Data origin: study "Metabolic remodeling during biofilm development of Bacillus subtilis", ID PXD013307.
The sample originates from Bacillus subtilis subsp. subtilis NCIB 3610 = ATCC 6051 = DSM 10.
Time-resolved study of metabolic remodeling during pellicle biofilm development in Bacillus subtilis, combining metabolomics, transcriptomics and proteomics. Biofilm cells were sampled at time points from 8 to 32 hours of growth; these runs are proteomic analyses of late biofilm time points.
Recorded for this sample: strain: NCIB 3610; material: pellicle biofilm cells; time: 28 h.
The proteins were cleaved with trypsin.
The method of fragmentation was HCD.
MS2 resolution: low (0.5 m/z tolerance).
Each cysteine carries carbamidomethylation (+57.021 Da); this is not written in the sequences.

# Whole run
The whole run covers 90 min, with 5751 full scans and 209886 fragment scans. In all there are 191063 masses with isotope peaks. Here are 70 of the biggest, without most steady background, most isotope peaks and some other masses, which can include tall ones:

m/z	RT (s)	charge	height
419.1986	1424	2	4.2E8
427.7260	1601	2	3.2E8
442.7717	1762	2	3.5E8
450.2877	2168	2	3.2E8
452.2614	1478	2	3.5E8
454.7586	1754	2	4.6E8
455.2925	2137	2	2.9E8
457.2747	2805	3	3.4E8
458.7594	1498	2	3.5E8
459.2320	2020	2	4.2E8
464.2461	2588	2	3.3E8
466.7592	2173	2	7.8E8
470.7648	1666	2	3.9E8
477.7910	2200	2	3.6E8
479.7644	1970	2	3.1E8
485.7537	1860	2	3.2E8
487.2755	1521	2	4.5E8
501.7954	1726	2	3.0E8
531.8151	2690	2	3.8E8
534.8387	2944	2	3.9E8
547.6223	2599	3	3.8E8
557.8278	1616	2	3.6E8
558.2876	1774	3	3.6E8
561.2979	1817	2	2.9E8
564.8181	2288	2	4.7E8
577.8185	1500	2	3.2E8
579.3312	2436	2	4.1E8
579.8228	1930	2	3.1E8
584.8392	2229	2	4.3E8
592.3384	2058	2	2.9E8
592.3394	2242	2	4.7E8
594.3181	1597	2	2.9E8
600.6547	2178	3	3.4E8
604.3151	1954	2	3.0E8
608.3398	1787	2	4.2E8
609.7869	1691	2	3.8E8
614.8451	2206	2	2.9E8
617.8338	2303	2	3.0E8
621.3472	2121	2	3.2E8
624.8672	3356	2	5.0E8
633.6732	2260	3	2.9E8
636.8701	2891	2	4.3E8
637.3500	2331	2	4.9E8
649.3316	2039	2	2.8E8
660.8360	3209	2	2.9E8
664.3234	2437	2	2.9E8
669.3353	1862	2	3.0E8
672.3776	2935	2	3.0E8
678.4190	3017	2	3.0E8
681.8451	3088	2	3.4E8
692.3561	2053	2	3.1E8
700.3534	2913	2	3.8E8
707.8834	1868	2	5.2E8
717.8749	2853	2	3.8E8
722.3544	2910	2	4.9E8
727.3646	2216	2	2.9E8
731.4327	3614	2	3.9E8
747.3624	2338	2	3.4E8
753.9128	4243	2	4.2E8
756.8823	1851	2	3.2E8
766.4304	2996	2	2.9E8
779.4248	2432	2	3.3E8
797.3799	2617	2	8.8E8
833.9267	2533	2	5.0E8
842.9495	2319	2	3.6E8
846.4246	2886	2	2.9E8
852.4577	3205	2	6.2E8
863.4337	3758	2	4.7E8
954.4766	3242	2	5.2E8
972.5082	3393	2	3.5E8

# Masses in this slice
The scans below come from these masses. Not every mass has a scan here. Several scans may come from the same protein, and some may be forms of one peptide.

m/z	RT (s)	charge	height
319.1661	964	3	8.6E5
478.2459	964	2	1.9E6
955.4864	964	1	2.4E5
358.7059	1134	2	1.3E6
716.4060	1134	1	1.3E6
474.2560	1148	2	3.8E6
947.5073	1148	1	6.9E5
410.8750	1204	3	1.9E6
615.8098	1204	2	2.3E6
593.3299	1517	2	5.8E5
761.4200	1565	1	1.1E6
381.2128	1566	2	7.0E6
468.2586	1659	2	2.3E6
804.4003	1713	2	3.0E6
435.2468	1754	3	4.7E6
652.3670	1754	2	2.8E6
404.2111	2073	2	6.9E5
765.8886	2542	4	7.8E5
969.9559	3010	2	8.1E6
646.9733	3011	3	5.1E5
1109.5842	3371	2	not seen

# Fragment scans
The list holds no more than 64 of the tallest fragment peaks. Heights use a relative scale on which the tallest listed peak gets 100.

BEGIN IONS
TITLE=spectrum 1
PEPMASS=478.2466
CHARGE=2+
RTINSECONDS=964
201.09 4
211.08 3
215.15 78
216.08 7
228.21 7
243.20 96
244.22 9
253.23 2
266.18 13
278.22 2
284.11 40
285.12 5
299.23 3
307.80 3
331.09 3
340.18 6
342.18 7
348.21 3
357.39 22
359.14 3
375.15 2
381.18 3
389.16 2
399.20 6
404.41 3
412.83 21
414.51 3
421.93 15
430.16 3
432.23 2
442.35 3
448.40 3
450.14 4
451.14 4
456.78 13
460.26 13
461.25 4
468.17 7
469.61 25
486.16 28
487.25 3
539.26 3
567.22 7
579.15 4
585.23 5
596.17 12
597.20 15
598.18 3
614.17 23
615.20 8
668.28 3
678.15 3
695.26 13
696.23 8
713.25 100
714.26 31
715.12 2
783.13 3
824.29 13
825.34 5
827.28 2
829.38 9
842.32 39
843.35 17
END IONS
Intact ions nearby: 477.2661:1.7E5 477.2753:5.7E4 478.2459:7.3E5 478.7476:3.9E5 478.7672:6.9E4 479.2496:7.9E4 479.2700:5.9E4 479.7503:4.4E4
Putative peptide: IEVQSDHK [99%]
Protein: Protein translocase subunit SecDF (secDF, O32047)
Assigned peaks: a2 = 215.15, b2 = 243.20, y2-H2O = 266.18, y2 = 284.11, b3 = 342.18, y6^2 = 357.39, y3-H2O = 381.18, y3 = 399.20, y7-H2O^2 = 412.83, y7^2 = 421.93, y4-H2O = 468.17, y4 = 486.16, y4+i = 487.25, b5-H2O = 539.26, y5-H2O = 596.17, y5-NH3 = 597.20, y5-NH3+i = 598.18, y5 = 614.17, y5+i = 615.20, y6-H2O = 695.26, y6 = 713.25, y6+i = 714.26, y7-H2O = 824.29, y7 = 842.32, y7+i = 843.35

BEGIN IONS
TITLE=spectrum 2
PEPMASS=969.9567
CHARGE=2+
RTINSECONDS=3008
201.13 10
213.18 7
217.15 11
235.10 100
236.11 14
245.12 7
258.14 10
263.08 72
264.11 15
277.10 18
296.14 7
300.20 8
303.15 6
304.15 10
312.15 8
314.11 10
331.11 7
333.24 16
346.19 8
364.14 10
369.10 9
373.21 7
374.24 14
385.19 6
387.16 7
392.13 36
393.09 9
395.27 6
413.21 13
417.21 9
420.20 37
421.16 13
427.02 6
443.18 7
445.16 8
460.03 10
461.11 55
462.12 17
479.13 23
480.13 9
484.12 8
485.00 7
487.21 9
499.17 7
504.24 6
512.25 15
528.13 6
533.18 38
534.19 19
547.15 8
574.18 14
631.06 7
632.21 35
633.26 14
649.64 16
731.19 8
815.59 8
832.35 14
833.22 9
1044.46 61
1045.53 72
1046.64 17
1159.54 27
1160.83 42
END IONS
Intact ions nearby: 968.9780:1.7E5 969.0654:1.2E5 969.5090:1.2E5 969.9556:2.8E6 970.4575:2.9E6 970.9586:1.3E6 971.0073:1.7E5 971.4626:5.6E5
Putative peptide: DFESLGMDPDTVVLSGEK [99%]
Protein: Protein translocase subunit SecDF (secDF, O32047)
Assigned peaks: a2 = 235.10, b2-H2O = 245.12, y2-H2O = 258.14, b2 = 263.08, y3 = 333.24, a3 = 364.14, b3-H2O = 374.24, b3 = 392.13, b3+i = 393.09, y4 = 420.20, y4+i = 421.16, b4-H2O = 461.11, b4-H2O+i = 462.12, b4 = 479.13, b4+i = 480.13, y5 = 533.18, b5-H2O = 574.18, b6-H2O = 631.06, y6 = 632.21, y6+i = 633.26, y8 = 832.35, y8+i = 833.22, y10 = 1044.46, y11 = 1159.54

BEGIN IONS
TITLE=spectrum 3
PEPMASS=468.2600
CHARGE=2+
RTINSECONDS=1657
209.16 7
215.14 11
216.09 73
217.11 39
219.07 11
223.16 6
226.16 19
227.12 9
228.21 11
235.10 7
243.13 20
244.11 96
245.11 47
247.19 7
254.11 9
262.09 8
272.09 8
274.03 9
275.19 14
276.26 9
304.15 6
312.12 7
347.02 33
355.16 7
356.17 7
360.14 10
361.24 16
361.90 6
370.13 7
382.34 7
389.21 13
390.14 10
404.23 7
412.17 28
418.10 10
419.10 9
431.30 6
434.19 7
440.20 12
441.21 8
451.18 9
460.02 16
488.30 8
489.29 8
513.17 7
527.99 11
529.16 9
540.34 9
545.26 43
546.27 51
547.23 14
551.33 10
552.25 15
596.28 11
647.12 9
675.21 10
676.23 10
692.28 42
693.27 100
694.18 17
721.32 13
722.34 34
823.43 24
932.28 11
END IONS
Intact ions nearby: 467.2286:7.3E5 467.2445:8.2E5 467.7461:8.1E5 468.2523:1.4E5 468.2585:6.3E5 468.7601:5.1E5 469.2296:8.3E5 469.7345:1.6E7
Putative peptide: GWFGVNKK [99%]
Protein: Protein translocase subunit SecDF (secDF, O32047)
Assigned peaks: a2 = 216.09, b2-H2O = 226.16, b2 = 244.11, y2 = 275.19, y6^2 = 347.02, y3 = 389.21, y4 = 488.30, y5 = 545.26, y6 = 692.28

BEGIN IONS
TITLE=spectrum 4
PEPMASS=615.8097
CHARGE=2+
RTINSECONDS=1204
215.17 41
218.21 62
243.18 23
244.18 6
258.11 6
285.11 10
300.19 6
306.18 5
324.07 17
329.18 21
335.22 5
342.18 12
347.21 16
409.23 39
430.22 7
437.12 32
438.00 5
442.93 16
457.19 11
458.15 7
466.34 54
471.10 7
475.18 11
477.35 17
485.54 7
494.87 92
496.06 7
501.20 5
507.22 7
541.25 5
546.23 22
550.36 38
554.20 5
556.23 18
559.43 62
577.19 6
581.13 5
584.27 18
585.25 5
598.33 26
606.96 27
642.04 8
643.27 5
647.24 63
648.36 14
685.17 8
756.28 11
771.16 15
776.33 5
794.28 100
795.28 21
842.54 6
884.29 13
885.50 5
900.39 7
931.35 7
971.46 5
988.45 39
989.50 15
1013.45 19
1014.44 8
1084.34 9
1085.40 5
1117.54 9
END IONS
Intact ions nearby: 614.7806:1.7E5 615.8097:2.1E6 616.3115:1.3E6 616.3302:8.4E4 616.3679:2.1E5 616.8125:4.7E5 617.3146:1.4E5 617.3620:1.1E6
Putative peptide: IEGHFTAQEAK [99%]
Protein: Protein translocase subunit SecDF (secDF, O32047)
Assigned peaks: a2 = 215.17, y2 = 218.21, b2 = 243.18, b3 = 300.19, y6^2 = 324.07, y3-H2O = 329.18, y3 = 347.21, a4 = 409.23, b4 = 437.12, b4+i = 438.00, b8^2 = 442.93, y4-H2O or y8-H2O^2 = 457.19, y8^2 = 466.34, y4 = 475.18, y9^2 = 494.87, y5 = 546.23, a5 = 556.23, y10^2 = 559.43, b5 = 584.27, b5+i = 585.25, precursor-H2O^2 = 606.96, y6 = 647.24, y6+i = 648.36, b6 = 685.17, b7 = 756.28, y7-H2O = 776.33, y7 = 794.28, y7+i = 795.28, b8 = 884.29, y8 = 931.35, y9-NH3 = 971.46, y9 = 988.45, y9+i = 989.50, b9 = 1013.45, b9+i = 1014.44, b10 = 1084.34, b10+i = 1085.40, y10 = 1117.54

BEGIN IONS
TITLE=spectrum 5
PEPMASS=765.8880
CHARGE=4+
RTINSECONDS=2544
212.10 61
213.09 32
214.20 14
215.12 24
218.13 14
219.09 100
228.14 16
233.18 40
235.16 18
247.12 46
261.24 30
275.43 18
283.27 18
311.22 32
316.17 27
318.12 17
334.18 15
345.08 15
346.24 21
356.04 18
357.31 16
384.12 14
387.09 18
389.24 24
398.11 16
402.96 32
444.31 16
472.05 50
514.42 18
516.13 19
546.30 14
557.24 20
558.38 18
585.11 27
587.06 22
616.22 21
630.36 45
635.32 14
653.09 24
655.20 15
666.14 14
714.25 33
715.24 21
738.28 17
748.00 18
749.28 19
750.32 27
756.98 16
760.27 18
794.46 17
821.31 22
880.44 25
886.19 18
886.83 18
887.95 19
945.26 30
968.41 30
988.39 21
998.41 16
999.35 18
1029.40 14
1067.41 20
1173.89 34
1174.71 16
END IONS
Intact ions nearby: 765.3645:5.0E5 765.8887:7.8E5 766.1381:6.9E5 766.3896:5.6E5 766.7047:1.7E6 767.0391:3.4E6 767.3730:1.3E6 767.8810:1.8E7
Against scan 4, this peptide measures about 1829.92 Da heavier. Shared peaks include scan 4's y2, y5, y7 and y9.
Putative peptide: FVSAPNVSQELNTTDVKIEGHFTAQEAK [90%]
Protein: Protein translocase subunit SecDF (secDF, O32047)
Assigned peaks: y2 = 218.13, a2 = 219.09, b2 = 247.12, b3-H2O = 316.17, b3 = 334.18, b4-H2O = 387.09, y5 = 546.30, b6 = 616.22, y17^3 = 630.36, y7 = 794.46, y16^2 = 887.95, y17^2 = 945.26, y9 = 988.39, y21^2 = 1173.89

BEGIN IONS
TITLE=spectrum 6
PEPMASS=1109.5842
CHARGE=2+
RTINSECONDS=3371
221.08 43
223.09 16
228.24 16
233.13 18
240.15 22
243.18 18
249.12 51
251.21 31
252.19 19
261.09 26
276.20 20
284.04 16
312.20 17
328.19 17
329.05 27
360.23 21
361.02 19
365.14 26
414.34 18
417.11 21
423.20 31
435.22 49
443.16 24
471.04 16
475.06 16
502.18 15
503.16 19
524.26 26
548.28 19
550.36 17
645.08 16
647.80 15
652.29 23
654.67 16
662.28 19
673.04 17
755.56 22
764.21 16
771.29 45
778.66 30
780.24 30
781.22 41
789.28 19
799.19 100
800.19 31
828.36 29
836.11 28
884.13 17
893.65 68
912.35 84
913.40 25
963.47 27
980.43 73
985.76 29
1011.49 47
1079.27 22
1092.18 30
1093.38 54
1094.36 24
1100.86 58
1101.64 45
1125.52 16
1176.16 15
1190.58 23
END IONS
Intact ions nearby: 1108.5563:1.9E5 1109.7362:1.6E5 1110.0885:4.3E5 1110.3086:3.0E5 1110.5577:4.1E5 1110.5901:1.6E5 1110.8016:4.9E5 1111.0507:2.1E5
Putative peptide: TFADLNHIVNLSLQQTFTR [99%]
Protein: Protein translocase subunit SecDF (secDF, O32047)
Assigned peaks: a2 = 221.08, b2 = 249.12, y2 = 276.20, b4-H2O = 417.11, y3 = 423.20, b4 = 435.22, y4 = 524.26, b5 = 548.28, y5 = 652.29, b6 = 662.28, y6 = 780.24, b7-H2O = 781.22, b7 = 799.19, b7+i = 800.19, y14^2 = 836.11, y7 = 893.65, b8 = 912.35, b8+i = 913.40, y8 = 980.43, y17^2 = 985.76, b9 = 1011.49, y9 = 1093.38, y9+i = 1094.36, precursor-H2O^2 = 1100.86, b10 = 1125.52, y10-NH3 = 1190.58

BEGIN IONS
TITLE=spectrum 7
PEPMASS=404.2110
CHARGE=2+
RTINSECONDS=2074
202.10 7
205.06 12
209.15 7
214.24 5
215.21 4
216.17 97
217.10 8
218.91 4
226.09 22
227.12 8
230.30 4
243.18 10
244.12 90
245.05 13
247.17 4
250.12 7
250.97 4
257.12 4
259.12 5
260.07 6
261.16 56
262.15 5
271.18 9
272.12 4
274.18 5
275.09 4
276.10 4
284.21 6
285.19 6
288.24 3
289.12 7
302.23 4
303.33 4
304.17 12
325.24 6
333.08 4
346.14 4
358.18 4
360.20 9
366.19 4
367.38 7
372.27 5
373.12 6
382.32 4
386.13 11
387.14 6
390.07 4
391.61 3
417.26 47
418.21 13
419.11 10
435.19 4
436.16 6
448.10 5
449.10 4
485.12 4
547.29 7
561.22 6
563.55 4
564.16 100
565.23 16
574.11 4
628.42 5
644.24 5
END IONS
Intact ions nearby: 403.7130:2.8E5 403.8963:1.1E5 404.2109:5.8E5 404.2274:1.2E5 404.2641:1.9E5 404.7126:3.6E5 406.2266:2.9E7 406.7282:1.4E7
Relative to scan 3, the neutral mass is about 128.10 Da lighter. The peaks in common include scan 3's b2. Shifted by that mass: scan 3's y3 to 261.16 (y2 here), y4 to 360.20 (y3 here), y5 to 417.26 (y4 here), y6 to 564.16 (y5 here).
Putative peptide: GWFGVNK [90%]
Protein: Protein translocase subunit SecDF (secDF, O32047)
Assigned peaks: a2 = 216.17, b2-H2O = 226.09, y2-H2O = 243.18, b2 = 244.12, y2 = 261.16, y3 = 360.20, b3-H2O = 373.12, y4 = 417.26, y4+i = 418.21, y5 = 564.16, y5+i = 565.23, b6-NH3 = 644.24

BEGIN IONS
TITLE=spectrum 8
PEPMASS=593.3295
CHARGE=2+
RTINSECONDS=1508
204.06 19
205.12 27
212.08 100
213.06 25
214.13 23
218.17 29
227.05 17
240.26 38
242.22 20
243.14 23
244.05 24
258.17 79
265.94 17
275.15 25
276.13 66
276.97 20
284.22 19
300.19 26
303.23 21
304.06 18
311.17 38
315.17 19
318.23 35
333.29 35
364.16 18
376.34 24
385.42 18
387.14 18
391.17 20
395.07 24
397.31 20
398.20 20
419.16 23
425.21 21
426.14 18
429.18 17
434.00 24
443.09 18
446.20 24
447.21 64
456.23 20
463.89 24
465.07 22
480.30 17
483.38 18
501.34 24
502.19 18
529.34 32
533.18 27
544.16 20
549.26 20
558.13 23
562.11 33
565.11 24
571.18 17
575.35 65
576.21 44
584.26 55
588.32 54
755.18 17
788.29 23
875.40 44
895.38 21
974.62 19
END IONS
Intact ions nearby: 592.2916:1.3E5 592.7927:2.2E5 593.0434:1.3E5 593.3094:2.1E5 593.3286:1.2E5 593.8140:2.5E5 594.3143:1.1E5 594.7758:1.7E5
Putative peptide: PNVSTVSPTVGK [99%]
Protein: Protein translocase subunit SecDF (secDF, O32047)
Assigned peaks: y2 = 204.06, b2 = 212.08, y3 = 303.23, b3 = 311.17, y5 = 501.34, precursor-H2O^2 = 584.26, y6 = 588.32, y8 = 788.29, y9 = 875.40, y10 = 974.62

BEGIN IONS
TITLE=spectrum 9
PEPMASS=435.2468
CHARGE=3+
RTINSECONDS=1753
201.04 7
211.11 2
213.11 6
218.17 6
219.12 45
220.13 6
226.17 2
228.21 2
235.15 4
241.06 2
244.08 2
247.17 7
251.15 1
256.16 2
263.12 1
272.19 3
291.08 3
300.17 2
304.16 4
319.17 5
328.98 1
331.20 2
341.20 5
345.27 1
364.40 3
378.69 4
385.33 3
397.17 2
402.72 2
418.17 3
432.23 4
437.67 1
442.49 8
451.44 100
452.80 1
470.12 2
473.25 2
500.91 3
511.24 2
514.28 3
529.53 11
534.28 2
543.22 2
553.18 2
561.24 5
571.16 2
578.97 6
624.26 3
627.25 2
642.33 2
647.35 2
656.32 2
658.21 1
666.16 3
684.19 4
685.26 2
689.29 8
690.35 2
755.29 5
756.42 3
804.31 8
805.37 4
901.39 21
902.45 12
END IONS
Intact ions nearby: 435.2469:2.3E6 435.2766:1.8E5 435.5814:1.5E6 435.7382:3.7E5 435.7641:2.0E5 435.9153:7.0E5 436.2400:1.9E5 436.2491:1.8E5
Putative peptide: FVGVPDKETIAK [99%]
Protein: Protein translocase subunit SecDF (secDF, O32047)
Assigned peaks: y2-NH3 = 201.04, y2 = 218.17, a2 = 219.12, b2 = 247.17, b3 = 304.16, y4 = 432.23, y8^2 = 451.44, y9^2 = 500.91, y10^2 = 529.53, y5 = 561.24, y6 = 689.29, y6+i = 690.35, y7 = 804.31, y7+i = 805.37, y8 = 901.39, y8+i = 902.45

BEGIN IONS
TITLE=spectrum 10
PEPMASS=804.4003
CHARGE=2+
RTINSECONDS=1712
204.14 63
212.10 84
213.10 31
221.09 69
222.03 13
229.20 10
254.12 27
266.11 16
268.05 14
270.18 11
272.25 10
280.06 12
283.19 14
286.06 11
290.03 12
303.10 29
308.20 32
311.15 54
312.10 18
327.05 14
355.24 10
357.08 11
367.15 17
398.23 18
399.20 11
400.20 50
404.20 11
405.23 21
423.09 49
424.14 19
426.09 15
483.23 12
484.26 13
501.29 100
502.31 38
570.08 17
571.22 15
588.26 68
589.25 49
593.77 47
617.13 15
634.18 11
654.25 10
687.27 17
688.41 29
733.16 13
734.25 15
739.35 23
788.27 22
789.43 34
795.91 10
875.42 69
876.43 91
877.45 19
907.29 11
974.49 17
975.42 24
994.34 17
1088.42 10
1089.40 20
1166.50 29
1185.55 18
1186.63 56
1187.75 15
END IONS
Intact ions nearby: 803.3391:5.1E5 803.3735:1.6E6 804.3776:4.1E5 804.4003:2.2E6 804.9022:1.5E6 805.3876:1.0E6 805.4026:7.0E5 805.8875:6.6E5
Relative to scan 8, this peptide measures about 422.14 Da heavier. Shared peaks include scan 8's y2, y3, y5, y6, y8, y9 and y10. Shifted by that mass: that scan's b2 to 634.18 (b6 here), b3 to 733.16 (b7 here).
Putative peptide: YGSDPNVSTVSPTVGK [99%]
Protein: Protein translocase subunit SecDF (secDF, O32047)
Assigned peaks: y2 = 204.14, b2 = 221.09, a3 = 280.06, b3-H2O = 290.03, y3 = 303.10, b3 = 308.20, y4 = 404.20, b4 = 423.09, b4+i = 424.14, y5-H2O = 483.23, y5-NH3 = 484.26, y5 = 501.29, y5+i = 502.31, y6 = 588.26, y12^2 = 593.77, b6-NH3 = 617.13, b6 = 634.18, y7 = 687.27, b7 = 733.16, y8 = 788.27, y9 = 875.42, y10 = 974.49, y11 = 1088.42, b11-H2O = 1089.40, y12 = 1185.55

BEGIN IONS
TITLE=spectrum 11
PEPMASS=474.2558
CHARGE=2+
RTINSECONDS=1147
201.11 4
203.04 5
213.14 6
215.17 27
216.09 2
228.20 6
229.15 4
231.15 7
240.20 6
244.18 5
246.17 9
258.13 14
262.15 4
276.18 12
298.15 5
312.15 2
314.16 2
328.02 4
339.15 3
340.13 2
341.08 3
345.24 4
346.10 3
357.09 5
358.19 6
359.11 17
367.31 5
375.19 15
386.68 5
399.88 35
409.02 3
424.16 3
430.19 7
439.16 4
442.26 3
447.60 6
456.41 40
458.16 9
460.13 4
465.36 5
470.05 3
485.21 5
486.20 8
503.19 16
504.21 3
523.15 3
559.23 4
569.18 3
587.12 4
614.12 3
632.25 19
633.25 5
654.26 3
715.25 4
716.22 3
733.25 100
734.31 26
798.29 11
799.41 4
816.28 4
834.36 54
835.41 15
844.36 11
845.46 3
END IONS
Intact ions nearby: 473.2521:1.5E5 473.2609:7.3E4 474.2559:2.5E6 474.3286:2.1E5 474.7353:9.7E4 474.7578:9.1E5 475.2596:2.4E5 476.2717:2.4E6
Putative peptide: LTTEQVEK [99%]
Protein: Protein translocase subunit SecDF (secDF, O32047)
Assigned peaks: b2 = 215.17, y2-H2O = 258.13, y2 = 276.18, b3-H2O = 298.15, y3 = 375.19, y4-H2O = 485.21, y4-NH3 = 486.20, y4 = 503.19, y4+i = 504.21, y5 = 632.25, y5+i = 633.25, b6-H2O = 654.26, y6 = 733.25, y6+i = 734.31, y7 = 834.36, y7+i = 835.41

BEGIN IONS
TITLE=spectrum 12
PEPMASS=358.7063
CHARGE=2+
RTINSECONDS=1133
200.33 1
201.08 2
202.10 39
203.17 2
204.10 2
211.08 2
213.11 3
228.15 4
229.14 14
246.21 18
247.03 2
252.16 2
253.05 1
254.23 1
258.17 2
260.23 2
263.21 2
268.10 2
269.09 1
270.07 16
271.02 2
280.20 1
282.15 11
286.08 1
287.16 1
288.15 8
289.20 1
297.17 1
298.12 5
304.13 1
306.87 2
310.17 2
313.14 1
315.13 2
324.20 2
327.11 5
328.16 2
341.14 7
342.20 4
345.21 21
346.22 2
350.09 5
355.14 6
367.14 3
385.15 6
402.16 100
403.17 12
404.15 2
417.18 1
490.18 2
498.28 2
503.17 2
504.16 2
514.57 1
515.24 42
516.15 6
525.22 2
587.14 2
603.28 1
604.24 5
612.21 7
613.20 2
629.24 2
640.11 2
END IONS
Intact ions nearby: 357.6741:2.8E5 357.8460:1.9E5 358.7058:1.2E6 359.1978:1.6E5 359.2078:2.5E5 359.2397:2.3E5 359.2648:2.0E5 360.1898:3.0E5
Putative peptide: SNIGVAR [85%]
Protein: Protein translocase subunit SecDF (secDF, O32047)
Assigned peaks: b2 = 202.10, y2-H2O = 228.15, y2-NH3 = 229.14, y2 = 246.21, b3-NH3 = 298.12, b3 = 315.13, y3-H2O = 327.11, y3 = 345.21, b4-NH3 = 355.14, y4-NH3 = 385.15, y4 = 402.16, y4+i = 403.17, y5 = 515.24, y5+i = 516.15, y6 = 629.24

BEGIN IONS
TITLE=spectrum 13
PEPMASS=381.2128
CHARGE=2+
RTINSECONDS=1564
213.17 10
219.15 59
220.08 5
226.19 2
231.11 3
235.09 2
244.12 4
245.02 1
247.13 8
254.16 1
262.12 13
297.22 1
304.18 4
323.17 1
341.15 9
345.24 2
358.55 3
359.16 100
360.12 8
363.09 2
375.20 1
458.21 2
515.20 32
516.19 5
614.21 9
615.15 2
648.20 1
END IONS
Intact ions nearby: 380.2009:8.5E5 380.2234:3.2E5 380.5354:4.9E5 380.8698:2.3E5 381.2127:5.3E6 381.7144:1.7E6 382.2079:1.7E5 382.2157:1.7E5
Compared with scan 9, this peptide measures about 542.31 Da lighter. The peaks in common include that scan's b2 and b3. Shifted by that mass: scan 9's y7 to 262.12 (y2 here), y8 to 359.16 (y3 here).
Putative peptide: FVGVPDK [99%]
Protein: Protein translocase subunit SecDF (secDF, O32047)
Assigned peaks: a2 = 219.15, y2-H2O = 244.12, b2 = 247.13, y2 = 262.12, b3 = 304.18, y3-H2O = 341.15, y3 = 359.16, y3+i = 360.12, y4 = 458.21, y5 = 515.20, y5+i = 516.19, y6 = 614.21

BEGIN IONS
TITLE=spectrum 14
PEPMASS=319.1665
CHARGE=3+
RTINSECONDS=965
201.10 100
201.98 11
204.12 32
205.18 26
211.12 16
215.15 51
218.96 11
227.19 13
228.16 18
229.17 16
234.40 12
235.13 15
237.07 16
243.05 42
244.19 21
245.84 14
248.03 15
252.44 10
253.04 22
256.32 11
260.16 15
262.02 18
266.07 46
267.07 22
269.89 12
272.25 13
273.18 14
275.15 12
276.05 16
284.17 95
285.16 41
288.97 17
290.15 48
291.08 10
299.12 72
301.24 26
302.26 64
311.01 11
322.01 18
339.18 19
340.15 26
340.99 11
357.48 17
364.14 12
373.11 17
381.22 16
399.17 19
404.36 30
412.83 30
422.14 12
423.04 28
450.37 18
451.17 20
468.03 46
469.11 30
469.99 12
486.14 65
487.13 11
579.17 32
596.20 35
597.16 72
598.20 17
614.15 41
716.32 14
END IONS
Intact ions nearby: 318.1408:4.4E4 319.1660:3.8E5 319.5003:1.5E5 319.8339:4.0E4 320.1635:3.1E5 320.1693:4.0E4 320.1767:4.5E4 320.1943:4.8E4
Same neutral mass as scan 1, in a different charge state and at about the same time. Shared peaks include that scan's b2, y2, y3, y4 and y5.
Putative peptide: IEVQSDHK [99%]
Protein: Protein translocase subunit SecDF (secDF, O32047)
Assigned peaks: a2 = 215.15, b2 = 243.05, y2-H2O = 266.07, y2 = 284.17, y3 = 399.17, y4 = 486.14, y4+i = 487.13, y5 = 614.15

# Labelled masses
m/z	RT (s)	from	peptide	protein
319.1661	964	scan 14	IEVQSDHK	secDF
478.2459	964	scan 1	IEVQSDHK	secDF
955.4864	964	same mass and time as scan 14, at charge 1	IEVQSDHK	secDF
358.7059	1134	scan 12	SNIGVAR	secDF
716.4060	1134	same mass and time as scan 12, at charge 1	SNIGVAR	secDF
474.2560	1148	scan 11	LTTEQVEK	secDF
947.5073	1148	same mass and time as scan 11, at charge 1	LTTEQVEK	secDF
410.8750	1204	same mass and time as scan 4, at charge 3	IEGHFTAQEAK	secDF
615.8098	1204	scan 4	IEGHFTAQEAK	secDF
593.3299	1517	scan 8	PNVSTVSPTVGK	secDF
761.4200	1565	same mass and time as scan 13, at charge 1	FVGVPDK	secDF
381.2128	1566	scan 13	FVGVPDK	secDF
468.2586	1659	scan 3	GWFGVNKK	secDF
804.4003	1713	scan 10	YGSDPNVSTVSPTVGK	secDF
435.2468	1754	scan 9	FVGVPDKETIAK	secDF
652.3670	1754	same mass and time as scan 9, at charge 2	FVGVPDKETIAK	secDF
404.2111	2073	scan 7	GWFGVNK	secDF
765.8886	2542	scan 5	FVSAPNVSQELNTTDVKIEGHFTAQEAK	secDF
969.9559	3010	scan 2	DFESLGMDPDTVVLSGEK	secDF
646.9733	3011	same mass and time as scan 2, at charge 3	DFESLGMDPDTVVLSGEK	secDF
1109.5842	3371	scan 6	TFADLNHIVNLSLQQTFTR	secDF

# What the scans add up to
- Scans 1, 2, 3, 4, 5, 6, 7, 8, 9, 10, 11, 12, 13 and 14: 13 peptides of Protein translocase subunit SecDF (secDF, O32047). These scans cover residues 196-223, 419-426, 488-540, 549-564 and 656-674 of its 737 residues.